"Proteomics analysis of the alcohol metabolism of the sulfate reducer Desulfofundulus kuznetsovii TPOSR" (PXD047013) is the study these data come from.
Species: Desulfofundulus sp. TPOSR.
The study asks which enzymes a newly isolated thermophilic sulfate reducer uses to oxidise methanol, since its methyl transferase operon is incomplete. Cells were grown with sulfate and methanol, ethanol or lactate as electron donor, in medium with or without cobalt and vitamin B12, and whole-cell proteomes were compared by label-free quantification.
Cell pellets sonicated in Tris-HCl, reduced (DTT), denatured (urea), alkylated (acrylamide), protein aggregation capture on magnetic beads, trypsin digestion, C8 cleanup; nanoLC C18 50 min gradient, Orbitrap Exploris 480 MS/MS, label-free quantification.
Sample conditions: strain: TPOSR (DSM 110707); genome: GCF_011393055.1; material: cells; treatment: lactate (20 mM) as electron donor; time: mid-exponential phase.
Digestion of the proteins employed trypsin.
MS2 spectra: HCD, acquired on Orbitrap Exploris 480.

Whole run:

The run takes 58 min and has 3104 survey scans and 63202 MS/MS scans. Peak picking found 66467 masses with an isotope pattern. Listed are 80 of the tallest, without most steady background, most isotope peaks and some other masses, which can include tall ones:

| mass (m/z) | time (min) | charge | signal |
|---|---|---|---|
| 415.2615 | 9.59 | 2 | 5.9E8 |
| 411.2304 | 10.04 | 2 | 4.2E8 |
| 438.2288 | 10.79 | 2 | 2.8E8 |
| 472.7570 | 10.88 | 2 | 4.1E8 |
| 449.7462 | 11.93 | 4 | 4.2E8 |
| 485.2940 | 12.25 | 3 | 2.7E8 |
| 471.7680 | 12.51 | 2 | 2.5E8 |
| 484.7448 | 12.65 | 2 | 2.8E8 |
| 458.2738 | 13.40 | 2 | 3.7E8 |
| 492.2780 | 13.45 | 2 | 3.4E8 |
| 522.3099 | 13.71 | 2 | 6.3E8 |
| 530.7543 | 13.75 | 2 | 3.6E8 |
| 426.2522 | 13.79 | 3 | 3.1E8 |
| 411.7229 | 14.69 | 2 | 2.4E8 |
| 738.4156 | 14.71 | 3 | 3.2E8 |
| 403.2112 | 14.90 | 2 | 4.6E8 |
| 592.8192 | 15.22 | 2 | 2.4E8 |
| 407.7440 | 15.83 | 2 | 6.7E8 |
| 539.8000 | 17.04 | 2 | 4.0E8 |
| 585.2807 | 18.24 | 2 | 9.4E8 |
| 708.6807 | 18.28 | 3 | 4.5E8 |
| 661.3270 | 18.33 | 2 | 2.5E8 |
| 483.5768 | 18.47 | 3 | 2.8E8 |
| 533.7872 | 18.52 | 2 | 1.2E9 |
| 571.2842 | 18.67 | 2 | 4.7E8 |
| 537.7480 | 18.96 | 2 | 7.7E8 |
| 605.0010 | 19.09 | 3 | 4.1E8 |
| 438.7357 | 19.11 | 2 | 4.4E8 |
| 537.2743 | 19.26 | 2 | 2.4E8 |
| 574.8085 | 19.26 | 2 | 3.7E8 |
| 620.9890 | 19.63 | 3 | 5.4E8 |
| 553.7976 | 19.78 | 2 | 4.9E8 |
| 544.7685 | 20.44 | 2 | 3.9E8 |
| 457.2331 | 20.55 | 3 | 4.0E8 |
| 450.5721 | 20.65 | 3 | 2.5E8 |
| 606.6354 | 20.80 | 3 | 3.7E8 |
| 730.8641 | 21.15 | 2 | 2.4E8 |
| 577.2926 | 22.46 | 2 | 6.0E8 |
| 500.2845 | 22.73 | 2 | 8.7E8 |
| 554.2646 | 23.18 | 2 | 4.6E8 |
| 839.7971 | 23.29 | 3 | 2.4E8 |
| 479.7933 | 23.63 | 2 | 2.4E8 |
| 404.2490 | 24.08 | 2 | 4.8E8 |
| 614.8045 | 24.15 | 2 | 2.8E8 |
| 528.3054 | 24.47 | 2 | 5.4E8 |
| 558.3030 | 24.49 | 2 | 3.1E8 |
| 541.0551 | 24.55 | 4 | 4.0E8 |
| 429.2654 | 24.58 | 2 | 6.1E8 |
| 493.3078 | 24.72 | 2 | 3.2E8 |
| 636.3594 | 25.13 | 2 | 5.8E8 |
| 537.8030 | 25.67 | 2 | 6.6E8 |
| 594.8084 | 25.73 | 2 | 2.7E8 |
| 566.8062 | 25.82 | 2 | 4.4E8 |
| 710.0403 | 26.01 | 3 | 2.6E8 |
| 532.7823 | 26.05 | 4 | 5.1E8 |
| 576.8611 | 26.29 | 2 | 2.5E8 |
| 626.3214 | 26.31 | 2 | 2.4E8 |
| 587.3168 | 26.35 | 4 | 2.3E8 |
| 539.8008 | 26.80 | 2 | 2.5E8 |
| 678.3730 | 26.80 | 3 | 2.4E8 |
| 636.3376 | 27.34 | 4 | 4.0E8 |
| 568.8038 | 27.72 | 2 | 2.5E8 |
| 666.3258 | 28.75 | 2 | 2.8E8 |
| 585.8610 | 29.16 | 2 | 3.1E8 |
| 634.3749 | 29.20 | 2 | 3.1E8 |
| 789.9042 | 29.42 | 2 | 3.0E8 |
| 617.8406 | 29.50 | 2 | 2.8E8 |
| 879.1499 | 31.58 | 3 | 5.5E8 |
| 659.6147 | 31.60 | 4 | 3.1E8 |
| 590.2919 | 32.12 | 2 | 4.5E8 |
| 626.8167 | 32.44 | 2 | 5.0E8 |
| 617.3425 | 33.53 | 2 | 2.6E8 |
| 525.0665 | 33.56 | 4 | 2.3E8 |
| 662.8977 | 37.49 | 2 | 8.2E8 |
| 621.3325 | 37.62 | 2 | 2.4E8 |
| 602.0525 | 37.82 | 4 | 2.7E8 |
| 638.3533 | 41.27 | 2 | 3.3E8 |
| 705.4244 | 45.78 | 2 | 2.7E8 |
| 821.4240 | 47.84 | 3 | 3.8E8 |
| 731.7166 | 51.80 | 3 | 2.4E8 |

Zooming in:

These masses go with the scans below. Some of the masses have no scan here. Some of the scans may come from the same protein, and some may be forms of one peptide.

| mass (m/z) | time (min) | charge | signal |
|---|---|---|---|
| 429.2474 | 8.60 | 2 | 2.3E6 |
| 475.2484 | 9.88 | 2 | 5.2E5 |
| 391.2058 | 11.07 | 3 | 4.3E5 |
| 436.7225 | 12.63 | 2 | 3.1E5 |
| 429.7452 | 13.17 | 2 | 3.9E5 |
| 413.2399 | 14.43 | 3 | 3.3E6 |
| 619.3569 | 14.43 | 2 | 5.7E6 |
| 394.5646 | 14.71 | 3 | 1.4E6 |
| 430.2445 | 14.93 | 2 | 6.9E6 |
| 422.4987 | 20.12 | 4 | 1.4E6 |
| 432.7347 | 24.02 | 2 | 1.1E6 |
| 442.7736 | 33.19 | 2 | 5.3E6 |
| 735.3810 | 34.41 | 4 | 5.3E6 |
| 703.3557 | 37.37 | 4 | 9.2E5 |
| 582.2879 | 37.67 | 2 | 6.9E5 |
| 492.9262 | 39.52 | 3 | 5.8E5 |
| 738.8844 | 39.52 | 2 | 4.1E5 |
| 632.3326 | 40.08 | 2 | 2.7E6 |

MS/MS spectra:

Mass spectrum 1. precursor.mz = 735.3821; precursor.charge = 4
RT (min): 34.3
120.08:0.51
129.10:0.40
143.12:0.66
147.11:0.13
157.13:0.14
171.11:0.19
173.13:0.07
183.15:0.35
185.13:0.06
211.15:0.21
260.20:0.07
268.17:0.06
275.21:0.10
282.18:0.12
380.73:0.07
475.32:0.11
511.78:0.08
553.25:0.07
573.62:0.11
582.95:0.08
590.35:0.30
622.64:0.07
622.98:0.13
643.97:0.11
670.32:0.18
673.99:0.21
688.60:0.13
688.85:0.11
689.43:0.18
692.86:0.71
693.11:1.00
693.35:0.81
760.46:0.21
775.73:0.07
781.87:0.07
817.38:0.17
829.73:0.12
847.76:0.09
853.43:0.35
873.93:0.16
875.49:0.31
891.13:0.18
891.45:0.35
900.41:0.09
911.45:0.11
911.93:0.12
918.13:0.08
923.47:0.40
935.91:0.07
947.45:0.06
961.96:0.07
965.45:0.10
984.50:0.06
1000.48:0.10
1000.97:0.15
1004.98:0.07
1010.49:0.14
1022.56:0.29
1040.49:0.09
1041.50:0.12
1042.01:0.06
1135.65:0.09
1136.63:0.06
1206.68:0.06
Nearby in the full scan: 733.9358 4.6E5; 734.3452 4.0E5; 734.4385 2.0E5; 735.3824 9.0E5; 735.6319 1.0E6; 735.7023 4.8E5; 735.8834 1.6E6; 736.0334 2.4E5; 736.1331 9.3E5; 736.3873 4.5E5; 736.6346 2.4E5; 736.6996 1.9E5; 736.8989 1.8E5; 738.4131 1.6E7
Match: GLPLAYNKDMQEDKEALFDAVDTVKK (99%)
Source protein: Argininosuccinate lyase (argH, A0A1M6E606, Desulfofundulus thermosubterraneus)
Fragment ions: 120.08: imm. F, 129.10: y1-H2O, 143.12: a2, 147.11: y1, 171.11: b2, 268.17: b3, 275.21: y2, 282.18: int. PLA, 380.73: y7++, 475.32: y4, 511.78: y9++, 590.35: y5, 689.43: y6, 760.46: y7, 829.73: y21+++, 853.43: y22+++, 875.49: y8, 891.13: y23+++, 891.45: y23+++ 13C, 923.47: y24+++, 1022.56: y9, 1135.65: y10, 1206.68: y11

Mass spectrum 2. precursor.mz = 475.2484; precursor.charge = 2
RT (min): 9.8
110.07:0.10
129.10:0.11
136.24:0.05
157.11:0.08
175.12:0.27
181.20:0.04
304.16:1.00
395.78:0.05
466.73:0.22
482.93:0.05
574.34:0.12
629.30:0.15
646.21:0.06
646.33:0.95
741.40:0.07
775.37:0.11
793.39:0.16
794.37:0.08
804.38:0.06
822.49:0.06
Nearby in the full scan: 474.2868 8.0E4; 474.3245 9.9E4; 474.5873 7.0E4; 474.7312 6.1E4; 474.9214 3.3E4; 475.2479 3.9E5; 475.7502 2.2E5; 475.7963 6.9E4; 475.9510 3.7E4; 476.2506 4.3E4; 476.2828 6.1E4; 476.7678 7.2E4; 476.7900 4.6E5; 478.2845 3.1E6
Match: REVNFER (50%) / another sequence or form (50%)
Source protein: Uncharacterized protein (GFC01_12980, A0A6N7IUB9, Desulfofundulus thermobenzoicus), if the peptide is right
Fragment ions: 157.11: y1-H2O, 175.12: y1, 304.16: y2, 466.73: p-NH3++, 629.30: b5-NH3, 646.33: b5, 793.39: y6

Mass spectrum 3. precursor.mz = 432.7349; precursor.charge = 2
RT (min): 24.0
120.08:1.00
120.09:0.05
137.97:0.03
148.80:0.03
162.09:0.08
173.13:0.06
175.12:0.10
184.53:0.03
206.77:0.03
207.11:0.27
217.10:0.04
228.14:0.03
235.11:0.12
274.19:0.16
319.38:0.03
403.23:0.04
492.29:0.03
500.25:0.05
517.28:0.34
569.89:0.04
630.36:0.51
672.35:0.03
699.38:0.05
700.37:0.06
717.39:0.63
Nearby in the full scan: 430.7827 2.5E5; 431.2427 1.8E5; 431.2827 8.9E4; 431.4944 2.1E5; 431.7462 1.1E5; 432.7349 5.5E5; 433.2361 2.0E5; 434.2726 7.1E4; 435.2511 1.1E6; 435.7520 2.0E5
Match: FSLNEVR (99%)
Source protein: NADH-quinone oxidoreductase subunit NuoE (nuoE, A0A6N7ILH6, Desulfofundulus thermobenzoicus)
Fragment ions: 120.08: imm. F, 175.12: y1, 207.11: a2, 217.10: b2-H2O, 228.14: int. LN, 235.11: b2, 274.19: y2, 403.23: y3, 500.25: y4-NH3, 517.28: y4, 630.36: y5, 672.35: b6-H2O, 699.38: y6-H2O, 700.37: y6-NH3, 717.39: y6

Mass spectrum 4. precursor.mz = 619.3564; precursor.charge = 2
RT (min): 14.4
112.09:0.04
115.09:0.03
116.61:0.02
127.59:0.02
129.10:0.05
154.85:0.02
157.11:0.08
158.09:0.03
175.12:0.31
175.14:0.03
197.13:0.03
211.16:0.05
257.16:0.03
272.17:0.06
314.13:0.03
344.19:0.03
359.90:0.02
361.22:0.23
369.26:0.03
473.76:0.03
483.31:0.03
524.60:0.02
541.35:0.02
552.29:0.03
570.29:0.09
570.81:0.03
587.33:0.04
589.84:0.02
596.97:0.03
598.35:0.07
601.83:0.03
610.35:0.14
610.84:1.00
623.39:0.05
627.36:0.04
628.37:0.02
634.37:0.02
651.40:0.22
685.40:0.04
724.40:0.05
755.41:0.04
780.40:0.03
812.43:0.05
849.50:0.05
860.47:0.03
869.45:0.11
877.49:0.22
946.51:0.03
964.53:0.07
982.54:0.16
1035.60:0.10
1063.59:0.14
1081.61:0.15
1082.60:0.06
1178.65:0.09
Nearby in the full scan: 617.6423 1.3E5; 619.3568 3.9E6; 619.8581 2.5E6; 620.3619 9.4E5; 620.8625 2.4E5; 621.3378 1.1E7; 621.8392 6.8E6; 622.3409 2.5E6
Match: no reliable match

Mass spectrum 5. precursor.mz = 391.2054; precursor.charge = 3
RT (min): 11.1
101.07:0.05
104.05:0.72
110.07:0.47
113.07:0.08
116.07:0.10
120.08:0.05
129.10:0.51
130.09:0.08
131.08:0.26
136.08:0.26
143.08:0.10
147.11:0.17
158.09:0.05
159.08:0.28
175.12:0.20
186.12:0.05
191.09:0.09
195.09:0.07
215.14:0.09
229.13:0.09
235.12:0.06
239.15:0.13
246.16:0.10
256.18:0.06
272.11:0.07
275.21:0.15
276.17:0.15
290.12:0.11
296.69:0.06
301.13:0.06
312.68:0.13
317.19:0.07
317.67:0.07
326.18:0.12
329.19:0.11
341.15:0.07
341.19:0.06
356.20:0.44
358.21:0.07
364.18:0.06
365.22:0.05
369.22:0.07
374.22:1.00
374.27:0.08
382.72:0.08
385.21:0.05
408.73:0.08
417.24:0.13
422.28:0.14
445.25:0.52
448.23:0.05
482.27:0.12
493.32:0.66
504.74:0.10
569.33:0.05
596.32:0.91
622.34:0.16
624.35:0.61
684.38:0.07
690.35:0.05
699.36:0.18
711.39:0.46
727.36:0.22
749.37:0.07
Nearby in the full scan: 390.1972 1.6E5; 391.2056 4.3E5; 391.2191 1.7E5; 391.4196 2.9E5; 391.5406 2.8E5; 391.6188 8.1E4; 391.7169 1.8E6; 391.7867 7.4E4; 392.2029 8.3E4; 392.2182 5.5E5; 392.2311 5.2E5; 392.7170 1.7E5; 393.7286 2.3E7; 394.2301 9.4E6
Match: VRPENMAGAAR (99%)
Source protein: Argininosuccinate lyase (argH, A0A1M6E606, Desulfofundulus thermosubterraneus)
Fragment ions: 104.05: imm. M, 158.09: y1-NH3, 175.12: y1, 229.13: y2-NH3, 239.15: b2-NH3, 246.16: y2, 256.18: b2, 317.19: y3, 341.15: int. PEN, 364.18: b6++, 374.22: y4, 445.25: y5, 482.27: b4, 596.32: b5, 699.36: a6, 727.36: b6

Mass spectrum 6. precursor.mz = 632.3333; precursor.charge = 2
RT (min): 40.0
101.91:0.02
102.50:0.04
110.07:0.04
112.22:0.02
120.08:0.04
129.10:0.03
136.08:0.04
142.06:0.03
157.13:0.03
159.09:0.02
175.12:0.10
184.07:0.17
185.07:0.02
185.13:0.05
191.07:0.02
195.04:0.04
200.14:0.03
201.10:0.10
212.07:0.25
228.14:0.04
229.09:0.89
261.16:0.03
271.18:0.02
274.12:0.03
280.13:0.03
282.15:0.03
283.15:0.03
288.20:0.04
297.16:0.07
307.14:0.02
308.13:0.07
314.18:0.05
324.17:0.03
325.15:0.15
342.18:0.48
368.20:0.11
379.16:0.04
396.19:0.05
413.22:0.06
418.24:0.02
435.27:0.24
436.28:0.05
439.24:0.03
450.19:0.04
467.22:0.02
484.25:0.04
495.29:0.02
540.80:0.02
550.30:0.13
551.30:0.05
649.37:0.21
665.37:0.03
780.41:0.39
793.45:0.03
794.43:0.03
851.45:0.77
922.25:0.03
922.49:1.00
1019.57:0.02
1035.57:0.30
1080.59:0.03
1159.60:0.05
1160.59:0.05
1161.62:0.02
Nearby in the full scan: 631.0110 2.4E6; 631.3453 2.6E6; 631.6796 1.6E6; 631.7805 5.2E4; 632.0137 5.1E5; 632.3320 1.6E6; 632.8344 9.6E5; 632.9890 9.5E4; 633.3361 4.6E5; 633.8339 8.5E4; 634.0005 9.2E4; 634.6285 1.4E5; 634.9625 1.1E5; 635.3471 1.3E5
Match: NNLAAMVDFIR (99%)
Source protein: Precorrin-6Y C5,15-methyltransferase (Decarboxylating) (SAMN02745219_00955, A0A1M6DL28, Desulfofundulus thermosubterraneus)
Fragment ions: 120.08: imm. F, 157.13: int. LA-CO, 175.12: y1, 185.13: int. LA, 200.14: int. NL-CO, 201.10: a2, 212.07: b2-NH3, 228.14: int. NL, 229.09: b2, 261.16: int. FI, 271.18: y2-NH3, 274.12: int. AAM, 288.20: y2, 314.18: a3, 324.17: b3-H2O, 325.15: b3-NH3, 342.18: b3, 396.19: b4-NH3, 413.22: b4, 418.24: y3-NH3, 435.27: y3, 550.30: y4, 649.37: y5, 780.41: y6, 851.45: y7, 922.49: y8, 1035.57: y9

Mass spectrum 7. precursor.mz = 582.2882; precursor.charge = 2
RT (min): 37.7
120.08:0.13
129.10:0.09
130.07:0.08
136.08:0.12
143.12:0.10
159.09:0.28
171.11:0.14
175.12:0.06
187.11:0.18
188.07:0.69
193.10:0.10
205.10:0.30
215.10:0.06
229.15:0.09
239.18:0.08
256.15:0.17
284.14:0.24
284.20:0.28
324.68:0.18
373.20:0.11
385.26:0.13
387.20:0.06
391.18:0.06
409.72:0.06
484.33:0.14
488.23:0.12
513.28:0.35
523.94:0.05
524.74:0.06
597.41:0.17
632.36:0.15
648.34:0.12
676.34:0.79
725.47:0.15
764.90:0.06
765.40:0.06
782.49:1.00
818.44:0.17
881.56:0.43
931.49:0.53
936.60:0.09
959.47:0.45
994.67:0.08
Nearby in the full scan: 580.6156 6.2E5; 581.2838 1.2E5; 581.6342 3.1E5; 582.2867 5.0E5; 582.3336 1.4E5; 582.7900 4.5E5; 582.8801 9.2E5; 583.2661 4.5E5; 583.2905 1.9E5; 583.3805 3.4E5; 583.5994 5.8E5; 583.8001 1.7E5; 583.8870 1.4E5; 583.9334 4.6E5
Match: LRNEYPWW (90%)
Source protein: Membrane associated serine protease, rhomboid family (SAMN02745219_02325, A0A1M6IHL1, Desulfofundulus thermosubterraneus)
Fragment ions: 136.08: imm. Y, 159.09: imm. W, 205.10: y1, 387.20: b6++, 391.18: y2, 488.23: y3, 513.28: b4, 676.34: b5, 931.49: a7, 959.47: b7

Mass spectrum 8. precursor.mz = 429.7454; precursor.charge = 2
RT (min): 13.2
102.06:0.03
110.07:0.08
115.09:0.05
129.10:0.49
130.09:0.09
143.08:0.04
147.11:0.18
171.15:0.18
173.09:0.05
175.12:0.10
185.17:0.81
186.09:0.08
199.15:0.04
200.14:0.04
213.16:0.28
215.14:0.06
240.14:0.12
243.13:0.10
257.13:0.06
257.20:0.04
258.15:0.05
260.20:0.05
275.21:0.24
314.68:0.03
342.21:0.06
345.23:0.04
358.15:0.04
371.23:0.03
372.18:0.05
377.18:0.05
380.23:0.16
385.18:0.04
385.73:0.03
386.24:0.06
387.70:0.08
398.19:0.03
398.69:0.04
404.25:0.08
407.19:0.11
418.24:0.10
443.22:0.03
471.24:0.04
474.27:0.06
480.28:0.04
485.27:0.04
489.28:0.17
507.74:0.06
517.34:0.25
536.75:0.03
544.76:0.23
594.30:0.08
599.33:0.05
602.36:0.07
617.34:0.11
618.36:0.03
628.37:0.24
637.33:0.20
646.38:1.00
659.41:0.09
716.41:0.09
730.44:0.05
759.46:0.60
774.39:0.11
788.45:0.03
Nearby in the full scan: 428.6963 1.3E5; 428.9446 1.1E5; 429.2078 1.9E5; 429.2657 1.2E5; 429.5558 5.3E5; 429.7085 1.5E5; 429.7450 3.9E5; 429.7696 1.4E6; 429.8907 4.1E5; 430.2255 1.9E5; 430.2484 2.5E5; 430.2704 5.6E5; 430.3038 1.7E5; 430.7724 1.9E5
Match: AANLASGVR (75%) / QLQARDK (10%) / another sequence or form (15%)
The evidence is split between these peptides.
Source protein: MFS transporter, FSR family, fosmidomycin resistance protein (SAMN02745219_02380, A0A1M6INL4, Desulfofundulus thermosubterraneus), if the peptide is right
Fragment ions (best match): 115.09: a2, 143.08: b2, 175.12: y1, 257.13: b3, 418.24: y4, 489.28: y5, 602.36: y6, 716.41: y7

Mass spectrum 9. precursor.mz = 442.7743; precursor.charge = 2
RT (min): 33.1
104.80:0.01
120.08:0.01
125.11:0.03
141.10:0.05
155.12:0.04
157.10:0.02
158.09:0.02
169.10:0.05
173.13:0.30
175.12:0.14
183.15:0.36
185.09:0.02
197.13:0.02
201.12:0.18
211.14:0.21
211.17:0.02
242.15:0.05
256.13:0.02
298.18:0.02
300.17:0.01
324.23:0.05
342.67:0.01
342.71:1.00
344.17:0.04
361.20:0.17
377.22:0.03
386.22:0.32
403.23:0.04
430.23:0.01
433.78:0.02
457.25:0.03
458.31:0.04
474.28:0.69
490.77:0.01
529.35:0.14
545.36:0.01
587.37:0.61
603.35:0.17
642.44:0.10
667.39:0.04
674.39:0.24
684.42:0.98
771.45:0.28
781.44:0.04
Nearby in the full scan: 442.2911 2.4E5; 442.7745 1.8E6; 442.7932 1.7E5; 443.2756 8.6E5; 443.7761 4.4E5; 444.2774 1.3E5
Match: LSPLLWR (99%)
Source protein: DNA topoisomerase 1 (topA, A0A1M6EXT5, Desulfofundulus thermosubterraneus)
Fragment ions: 157.10: int. SP-CO, 158.09: y1-NH3, 173.13: a2, 175.12: y1, 183.15: int. PL-CO, 185.09: int. SP, 201.12: b2, 211.14: int. PL, 298.18: b3, 300.17: int. LW, 324.23: int. PLL, 342.71: y5++, 344.17: y2-NH3, 361.20: y2, 457.25: y3-NH3, 474.28: y3, 587.37: y4, 667.39: y5-NH3, 684.42: y5, 771.45: y6

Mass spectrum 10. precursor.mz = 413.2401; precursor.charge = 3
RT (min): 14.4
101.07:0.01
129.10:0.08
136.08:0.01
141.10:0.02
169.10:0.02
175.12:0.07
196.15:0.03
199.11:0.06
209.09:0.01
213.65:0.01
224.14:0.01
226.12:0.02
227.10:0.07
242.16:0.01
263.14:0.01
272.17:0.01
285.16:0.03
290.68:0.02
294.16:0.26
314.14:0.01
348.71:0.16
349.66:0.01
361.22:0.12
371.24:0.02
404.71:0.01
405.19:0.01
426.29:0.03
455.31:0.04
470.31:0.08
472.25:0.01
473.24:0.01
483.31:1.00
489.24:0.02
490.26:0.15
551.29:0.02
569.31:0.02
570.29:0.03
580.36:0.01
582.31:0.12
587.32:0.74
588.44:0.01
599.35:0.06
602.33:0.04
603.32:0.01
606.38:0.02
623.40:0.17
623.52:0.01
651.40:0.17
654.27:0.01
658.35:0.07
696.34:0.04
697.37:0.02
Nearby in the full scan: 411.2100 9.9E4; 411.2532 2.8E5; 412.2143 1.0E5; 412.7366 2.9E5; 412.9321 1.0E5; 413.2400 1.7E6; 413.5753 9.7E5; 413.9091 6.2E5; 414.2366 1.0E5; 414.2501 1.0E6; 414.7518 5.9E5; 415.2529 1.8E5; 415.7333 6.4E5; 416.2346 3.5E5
Match: none found

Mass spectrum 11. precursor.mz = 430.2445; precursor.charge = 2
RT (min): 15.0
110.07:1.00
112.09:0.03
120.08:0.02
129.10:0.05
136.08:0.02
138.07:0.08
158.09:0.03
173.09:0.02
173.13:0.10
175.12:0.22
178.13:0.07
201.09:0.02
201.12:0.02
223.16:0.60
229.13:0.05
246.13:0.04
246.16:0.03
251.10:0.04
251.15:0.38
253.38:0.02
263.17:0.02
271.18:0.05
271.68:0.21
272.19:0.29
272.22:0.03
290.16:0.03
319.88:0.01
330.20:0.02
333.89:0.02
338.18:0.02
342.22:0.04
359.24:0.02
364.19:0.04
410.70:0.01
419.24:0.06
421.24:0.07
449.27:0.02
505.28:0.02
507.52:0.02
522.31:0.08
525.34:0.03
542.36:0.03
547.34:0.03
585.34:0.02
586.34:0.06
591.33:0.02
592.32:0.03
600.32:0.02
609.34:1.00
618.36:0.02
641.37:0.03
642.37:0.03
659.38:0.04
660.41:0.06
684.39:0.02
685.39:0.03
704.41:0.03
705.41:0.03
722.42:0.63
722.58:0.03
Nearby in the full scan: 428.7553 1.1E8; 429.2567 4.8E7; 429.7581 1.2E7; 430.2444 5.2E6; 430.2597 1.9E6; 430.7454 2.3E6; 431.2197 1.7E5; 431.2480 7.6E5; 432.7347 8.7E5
Match: HLSYLAR (99%)
Source protein: Precorrin-6Y C5,15-methyltransferase (Decarboxylating) (SAMN02745219_00955, A0A1M6DL28, Desulfofundulus thermosubterraneus)
Fragment ions: 110.07: imm. H, 112.09: imm. R-NH3, 136.08: imm. Y, 158.09: y1-NH3, 173.13: int. LS-CO, 175.12: y1, 201.12: int. LS, 223.16: a2, 229.13: y2-NH3, 246.16: y2, 251.10: int. SY, 251.15: b2, 338.18: b3, 342.22: y3-NH3, 359.24: y3, 364.19: int. LSY, 421.24: p-H2O++, 505.28: y4-NH3, 522.31: y4, 591.33: y5-H2O, 609.34: y5, 704.41: y6-H2O, 722.42: y6

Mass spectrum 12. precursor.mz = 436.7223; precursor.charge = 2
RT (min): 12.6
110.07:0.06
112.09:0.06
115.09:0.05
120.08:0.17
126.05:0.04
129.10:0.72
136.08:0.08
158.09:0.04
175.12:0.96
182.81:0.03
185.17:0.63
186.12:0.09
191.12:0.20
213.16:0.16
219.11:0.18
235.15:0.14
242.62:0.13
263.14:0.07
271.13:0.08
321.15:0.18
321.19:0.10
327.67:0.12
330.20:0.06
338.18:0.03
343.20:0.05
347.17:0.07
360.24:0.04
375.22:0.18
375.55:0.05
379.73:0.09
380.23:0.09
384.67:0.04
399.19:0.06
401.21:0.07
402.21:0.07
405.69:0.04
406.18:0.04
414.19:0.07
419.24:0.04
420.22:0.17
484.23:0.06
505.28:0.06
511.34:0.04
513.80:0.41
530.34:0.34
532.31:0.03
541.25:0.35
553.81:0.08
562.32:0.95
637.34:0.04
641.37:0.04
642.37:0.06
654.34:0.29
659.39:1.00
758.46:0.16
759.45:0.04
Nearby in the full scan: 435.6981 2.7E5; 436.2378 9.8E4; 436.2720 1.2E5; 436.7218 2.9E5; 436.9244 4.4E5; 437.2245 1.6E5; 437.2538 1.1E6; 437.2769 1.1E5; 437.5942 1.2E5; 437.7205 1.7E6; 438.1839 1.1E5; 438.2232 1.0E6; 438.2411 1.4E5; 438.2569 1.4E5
Match: AFLGHGDR (90%)
Source protein: Stage II sporulation protein E (SpoIIE) (SAMN02745219_02960, A0A1M6KRX7, Desulfofundulus thermosubterraneus)
Fragment ions: 110.07: imm. H, 112.09: imm. R-NH3, 120.08: imm. F, 158.09: y1-NH3, 175.12: y1, 191.12: a2, 219.11: b2, 242.62: y4++, 271.13: y5++, 327.67: y6++, 347.17: y3, 401.21: y7++, 484.23: y4, 541.25: y5, 654.34: y6

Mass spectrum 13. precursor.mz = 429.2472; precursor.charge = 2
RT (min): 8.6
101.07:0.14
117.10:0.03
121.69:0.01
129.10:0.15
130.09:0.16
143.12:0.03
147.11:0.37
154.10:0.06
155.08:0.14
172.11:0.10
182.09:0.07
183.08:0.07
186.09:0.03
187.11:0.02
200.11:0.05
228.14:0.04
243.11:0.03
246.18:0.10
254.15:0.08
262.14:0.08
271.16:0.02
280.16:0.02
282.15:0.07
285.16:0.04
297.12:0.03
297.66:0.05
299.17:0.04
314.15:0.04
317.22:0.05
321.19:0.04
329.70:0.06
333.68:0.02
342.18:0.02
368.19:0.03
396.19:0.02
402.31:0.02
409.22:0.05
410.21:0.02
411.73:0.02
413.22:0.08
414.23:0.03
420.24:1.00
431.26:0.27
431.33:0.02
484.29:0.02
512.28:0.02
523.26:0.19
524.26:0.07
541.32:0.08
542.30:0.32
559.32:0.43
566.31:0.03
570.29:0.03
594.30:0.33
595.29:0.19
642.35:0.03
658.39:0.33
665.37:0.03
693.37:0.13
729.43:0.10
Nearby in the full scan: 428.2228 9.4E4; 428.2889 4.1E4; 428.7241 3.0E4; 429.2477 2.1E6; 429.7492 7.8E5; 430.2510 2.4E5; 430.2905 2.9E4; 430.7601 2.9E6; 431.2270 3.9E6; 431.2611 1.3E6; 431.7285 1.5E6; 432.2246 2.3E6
Match: QAVQNAVK (98%)
Source protein: DNA topoisomerase 1 (topA, A0A1M6EXT5, Desulfofundulus thermosubterraneus)
Fragment ions: 101.07: a1, 129.10: y1-H2O, 130.09: y1-NH3, 147.11: y1, 172.11: a2, 182.09: b2-H2O, 183.08: b2-NH3, 186.09: int. NA, 200.11: b2, 228.14: int. VQ, 243.11: int. QN, 246.18: y2, 280.16: y5++, 282.15: b3-NH3, 285.16: int. NAV, 299.17: b3, 314.15: int. QNA, 317.22: y3, 321.19: y6-NH3++, 329.70: y6++, 409.22: b4-H2O, 410.21: b4-NH3, 413.22: int. AVQN, 414.23: y4-NH3, 420.24: p-H2O++, 431.26: y4, 523.26: b5-H2O, 542.30: y5-NH3, 559.32: y5, 594.30: b6-H2O, 595.29: b6-NH3, 658.39: y6, 693.37: b7-H2O, 729.43: y7

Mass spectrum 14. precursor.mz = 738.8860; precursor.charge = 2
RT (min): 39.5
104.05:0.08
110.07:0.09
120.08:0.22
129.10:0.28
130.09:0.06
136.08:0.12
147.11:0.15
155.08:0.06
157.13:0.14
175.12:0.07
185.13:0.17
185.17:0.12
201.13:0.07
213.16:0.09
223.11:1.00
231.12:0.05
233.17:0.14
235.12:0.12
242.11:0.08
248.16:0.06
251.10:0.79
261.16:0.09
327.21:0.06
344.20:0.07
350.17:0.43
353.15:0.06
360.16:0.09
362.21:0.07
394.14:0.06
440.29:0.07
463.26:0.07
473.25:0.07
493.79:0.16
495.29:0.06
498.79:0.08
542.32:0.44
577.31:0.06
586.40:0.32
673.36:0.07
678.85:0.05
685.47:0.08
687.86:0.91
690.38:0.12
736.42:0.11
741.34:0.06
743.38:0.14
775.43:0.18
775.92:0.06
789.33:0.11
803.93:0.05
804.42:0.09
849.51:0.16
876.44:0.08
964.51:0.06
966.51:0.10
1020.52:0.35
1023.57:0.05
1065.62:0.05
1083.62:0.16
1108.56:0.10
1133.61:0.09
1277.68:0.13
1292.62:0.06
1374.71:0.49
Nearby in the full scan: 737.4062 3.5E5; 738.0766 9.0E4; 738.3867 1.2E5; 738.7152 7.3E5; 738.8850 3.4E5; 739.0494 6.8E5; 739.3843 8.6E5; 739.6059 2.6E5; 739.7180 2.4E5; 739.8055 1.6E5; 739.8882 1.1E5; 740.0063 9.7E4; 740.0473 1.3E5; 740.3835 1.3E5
Match: MFDPHLVELFTK (99%)
Source protein: Diguanylate cyclase (GGDEF) domain-containing protein/HDIG domain-containing protein (SAMN02745219_00209, A0A1M6AMY1, Desulfofundulus thermosubterraneus)
Fragment ions: 104.05: imm. M, 110.07: imm. H, 120.08: imm. F, 129.10: y1-H2O, 130.09: y1-NH3, 147.11: y1, 248.16: y2, 394.14: b3, 493.79: y8++, 542.32: y9++, 673.36: y11++, 736.42: y6, 741.34: b6, 849.51: y7, 1065.62: y9-H2O, 1083.62: y9

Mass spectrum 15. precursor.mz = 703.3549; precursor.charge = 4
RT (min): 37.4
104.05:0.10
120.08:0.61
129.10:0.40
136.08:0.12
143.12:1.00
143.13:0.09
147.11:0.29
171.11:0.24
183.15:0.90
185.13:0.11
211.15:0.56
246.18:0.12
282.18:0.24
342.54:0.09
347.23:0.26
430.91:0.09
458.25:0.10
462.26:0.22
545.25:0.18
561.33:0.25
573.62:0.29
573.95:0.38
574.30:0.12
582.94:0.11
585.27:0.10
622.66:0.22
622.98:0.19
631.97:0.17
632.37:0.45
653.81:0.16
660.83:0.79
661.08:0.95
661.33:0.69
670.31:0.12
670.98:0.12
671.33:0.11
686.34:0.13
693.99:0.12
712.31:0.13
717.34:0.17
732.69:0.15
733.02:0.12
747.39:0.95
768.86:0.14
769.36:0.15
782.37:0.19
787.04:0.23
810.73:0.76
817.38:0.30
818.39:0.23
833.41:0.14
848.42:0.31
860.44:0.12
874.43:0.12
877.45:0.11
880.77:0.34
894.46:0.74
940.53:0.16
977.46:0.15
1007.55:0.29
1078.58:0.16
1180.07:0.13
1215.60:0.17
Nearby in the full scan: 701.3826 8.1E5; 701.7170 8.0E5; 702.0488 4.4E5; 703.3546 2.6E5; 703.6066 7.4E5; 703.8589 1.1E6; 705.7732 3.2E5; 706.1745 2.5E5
Relative to scan 1, this peptide measures about 128.11 Da lighter. Recurring here: that scan's b2 and y1. Moved by the same mass: that scan's y5 to 462.26 (y4 here), y6 to 561.33 (y5 here), y8 to 747.39 (y7 here), y9 to 894.46 (y8 here), y10 to 1007.55 (y9 here).
Match: GLPLAYNKDMQEDKEALFDAVDTVK (99%)
Source protein: Argininosuccinate lyase (argH, A0A1M6E606, Desulfofundulus thermosubterraneus)
Fragment ions: 104.05: imm. M, 120.08: imm. F, 129.10: y1-H2O, 136.08: imm. Y, 143.12: a2, 147.11: y1, 171.11: b2, 183.15: int. LP-CO, 185.13: int. LA, 211.15: int. LP, 246.18: y2, 282.18: int. PLA, 347.23: y3, 462.26: y4, 561.33: y5, 632.37: y6, 660.83: y23++++, 661.08: y23++++ 13C, 661.33: y23++++ 13C2, 732.69: y19+++, 747.39: y7, 787.04: y20+++, 810.73: y21+++, 848.42: y22+++, 877.45: y8-NH3, 880.77: y23+++, 894.46: y8, 977.46: y17++, 1007.55: y9, 1078.58: y10, 1180.07: y20++, 1215.60: y21++

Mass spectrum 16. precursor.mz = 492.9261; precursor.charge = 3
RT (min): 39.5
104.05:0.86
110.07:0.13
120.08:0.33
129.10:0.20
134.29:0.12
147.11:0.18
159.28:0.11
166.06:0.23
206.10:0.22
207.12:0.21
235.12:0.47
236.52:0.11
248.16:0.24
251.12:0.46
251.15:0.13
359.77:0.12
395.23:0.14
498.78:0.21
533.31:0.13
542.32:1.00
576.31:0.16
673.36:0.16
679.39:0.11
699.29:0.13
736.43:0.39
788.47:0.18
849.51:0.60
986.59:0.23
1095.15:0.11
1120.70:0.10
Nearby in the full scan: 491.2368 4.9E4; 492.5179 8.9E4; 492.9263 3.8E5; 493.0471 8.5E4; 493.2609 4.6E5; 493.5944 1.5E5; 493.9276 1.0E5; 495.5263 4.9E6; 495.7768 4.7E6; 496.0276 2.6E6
The same neutral mass as scan 14, at another charge and at about the same time. The peaks in common include scan 14's y1, y2, y6, y7, y9++ and y11++.
Match: MFDPHLVELFTK (99%)
Source protein: Diguanylate cyclase (GGDEF) domain-containing protein/HDIG domain-containing protein (SAMN02745219_00209, A0A1M6AMY1, Desulfofundulus thermosubterraneus)
Fragment ions: 104.05: imm. M, 110.07: imm. H, 120.08: imm. F, 129.10: y1-H2O, 147.11: y1, 207.12: int. PH-CO, 235.12: int. PH, 248.16: y2, 251.12: a2, 251.15: int. HL, 395.23: y3, 533.31: y9-H2O++, 542.32: y9++, 576.31: int. PHLVE, 673.36: y11++, 736.43: y6, 849.51: y7

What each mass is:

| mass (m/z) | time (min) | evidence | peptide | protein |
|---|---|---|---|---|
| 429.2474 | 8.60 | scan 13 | QAVQNAVK | topA |
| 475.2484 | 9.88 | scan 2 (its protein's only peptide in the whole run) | REVNFER (only a guess) | Uncharacterized protein (A0A6N7IUB9), if the peptide is right (rests on one peptide) |
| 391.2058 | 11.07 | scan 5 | VRPENMAGAAR | argH |
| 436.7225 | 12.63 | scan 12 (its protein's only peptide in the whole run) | AFLGHGDR | Stage II sporulation protein E (SpoIIE) (A0A1M6KRX7) (rests on one peptide) |
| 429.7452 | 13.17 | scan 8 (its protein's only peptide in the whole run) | AANLASGVR (uncertain) | MFS transporter, FSR family, fosmidomycin resistance protein (A0A1M6INL4), if the peptide is right (rests on one peptide) |
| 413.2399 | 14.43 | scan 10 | not assigned | - |
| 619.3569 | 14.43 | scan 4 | not assigned | - |
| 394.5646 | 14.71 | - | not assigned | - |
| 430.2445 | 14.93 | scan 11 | HLSYLAR | Precorrin-6Y C5,15-methyltransferase (Decarboxylating) (A0A1M6DL28) |
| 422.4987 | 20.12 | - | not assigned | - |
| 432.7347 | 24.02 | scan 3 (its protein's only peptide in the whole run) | FSLNEVR | nuoE (rests on one peptide) |
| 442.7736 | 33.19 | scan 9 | LSPLLWR | topA |
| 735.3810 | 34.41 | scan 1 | GLPLAYNKDMQEDKEALFDAVDTVKK | argH |
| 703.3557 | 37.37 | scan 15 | GLPLAYNKDMQEDKEALFDAVDTVK | argH |
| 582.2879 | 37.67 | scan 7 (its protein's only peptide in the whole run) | LRNEYPWW | Membrane associated serine protease, rhomboid family (A0A1M6IHL1) (rests on one peptide) |
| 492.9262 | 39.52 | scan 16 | MFDPHLVELFTK | Diguanylate cyclase (GGDEF) domain-containing protein/HDIG domain-containing protein (A0A1M6AMY1) |
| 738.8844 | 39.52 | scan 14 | MFDPHLVELFTK | Diguanylate cyclase (GGDEF) domain-containing protein/HDIG domain-containing protein (A0A1M6AMY1) |
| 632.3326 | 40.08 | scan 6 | NNLAAMVDFIR | Precorrin-6Y C5,15-methyltransferase (Decarboxylating) (A0A1M6DL28) |

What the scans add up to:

- Scans 1, 5 and 15: 3 peptides of Argininosuccinate lyase (argH, A0A1M6E606, Desulfofundulus thermosubterraneus). These scans cover residues 312-337 and 351-361 of its 458 residues.
- Scans 6 and 11: 2 peptides of Precorrin-6Y C5,15-methyltransferase (Decarboxylating) (SAMN02745219_00955, A0A1M6DL28, Desulfofundulus thermosubterraneus). These scans cover residues 37-43 and 53-63 of its 220 residues.
- Scans 9 and 13: 2 peptides of DNA topoisomerase 1 (topA, A0A1M6EXT5, Desulfofundulus thermosubterraneus). These scans cover residues 116-123 and 150-156 of its 747 residues.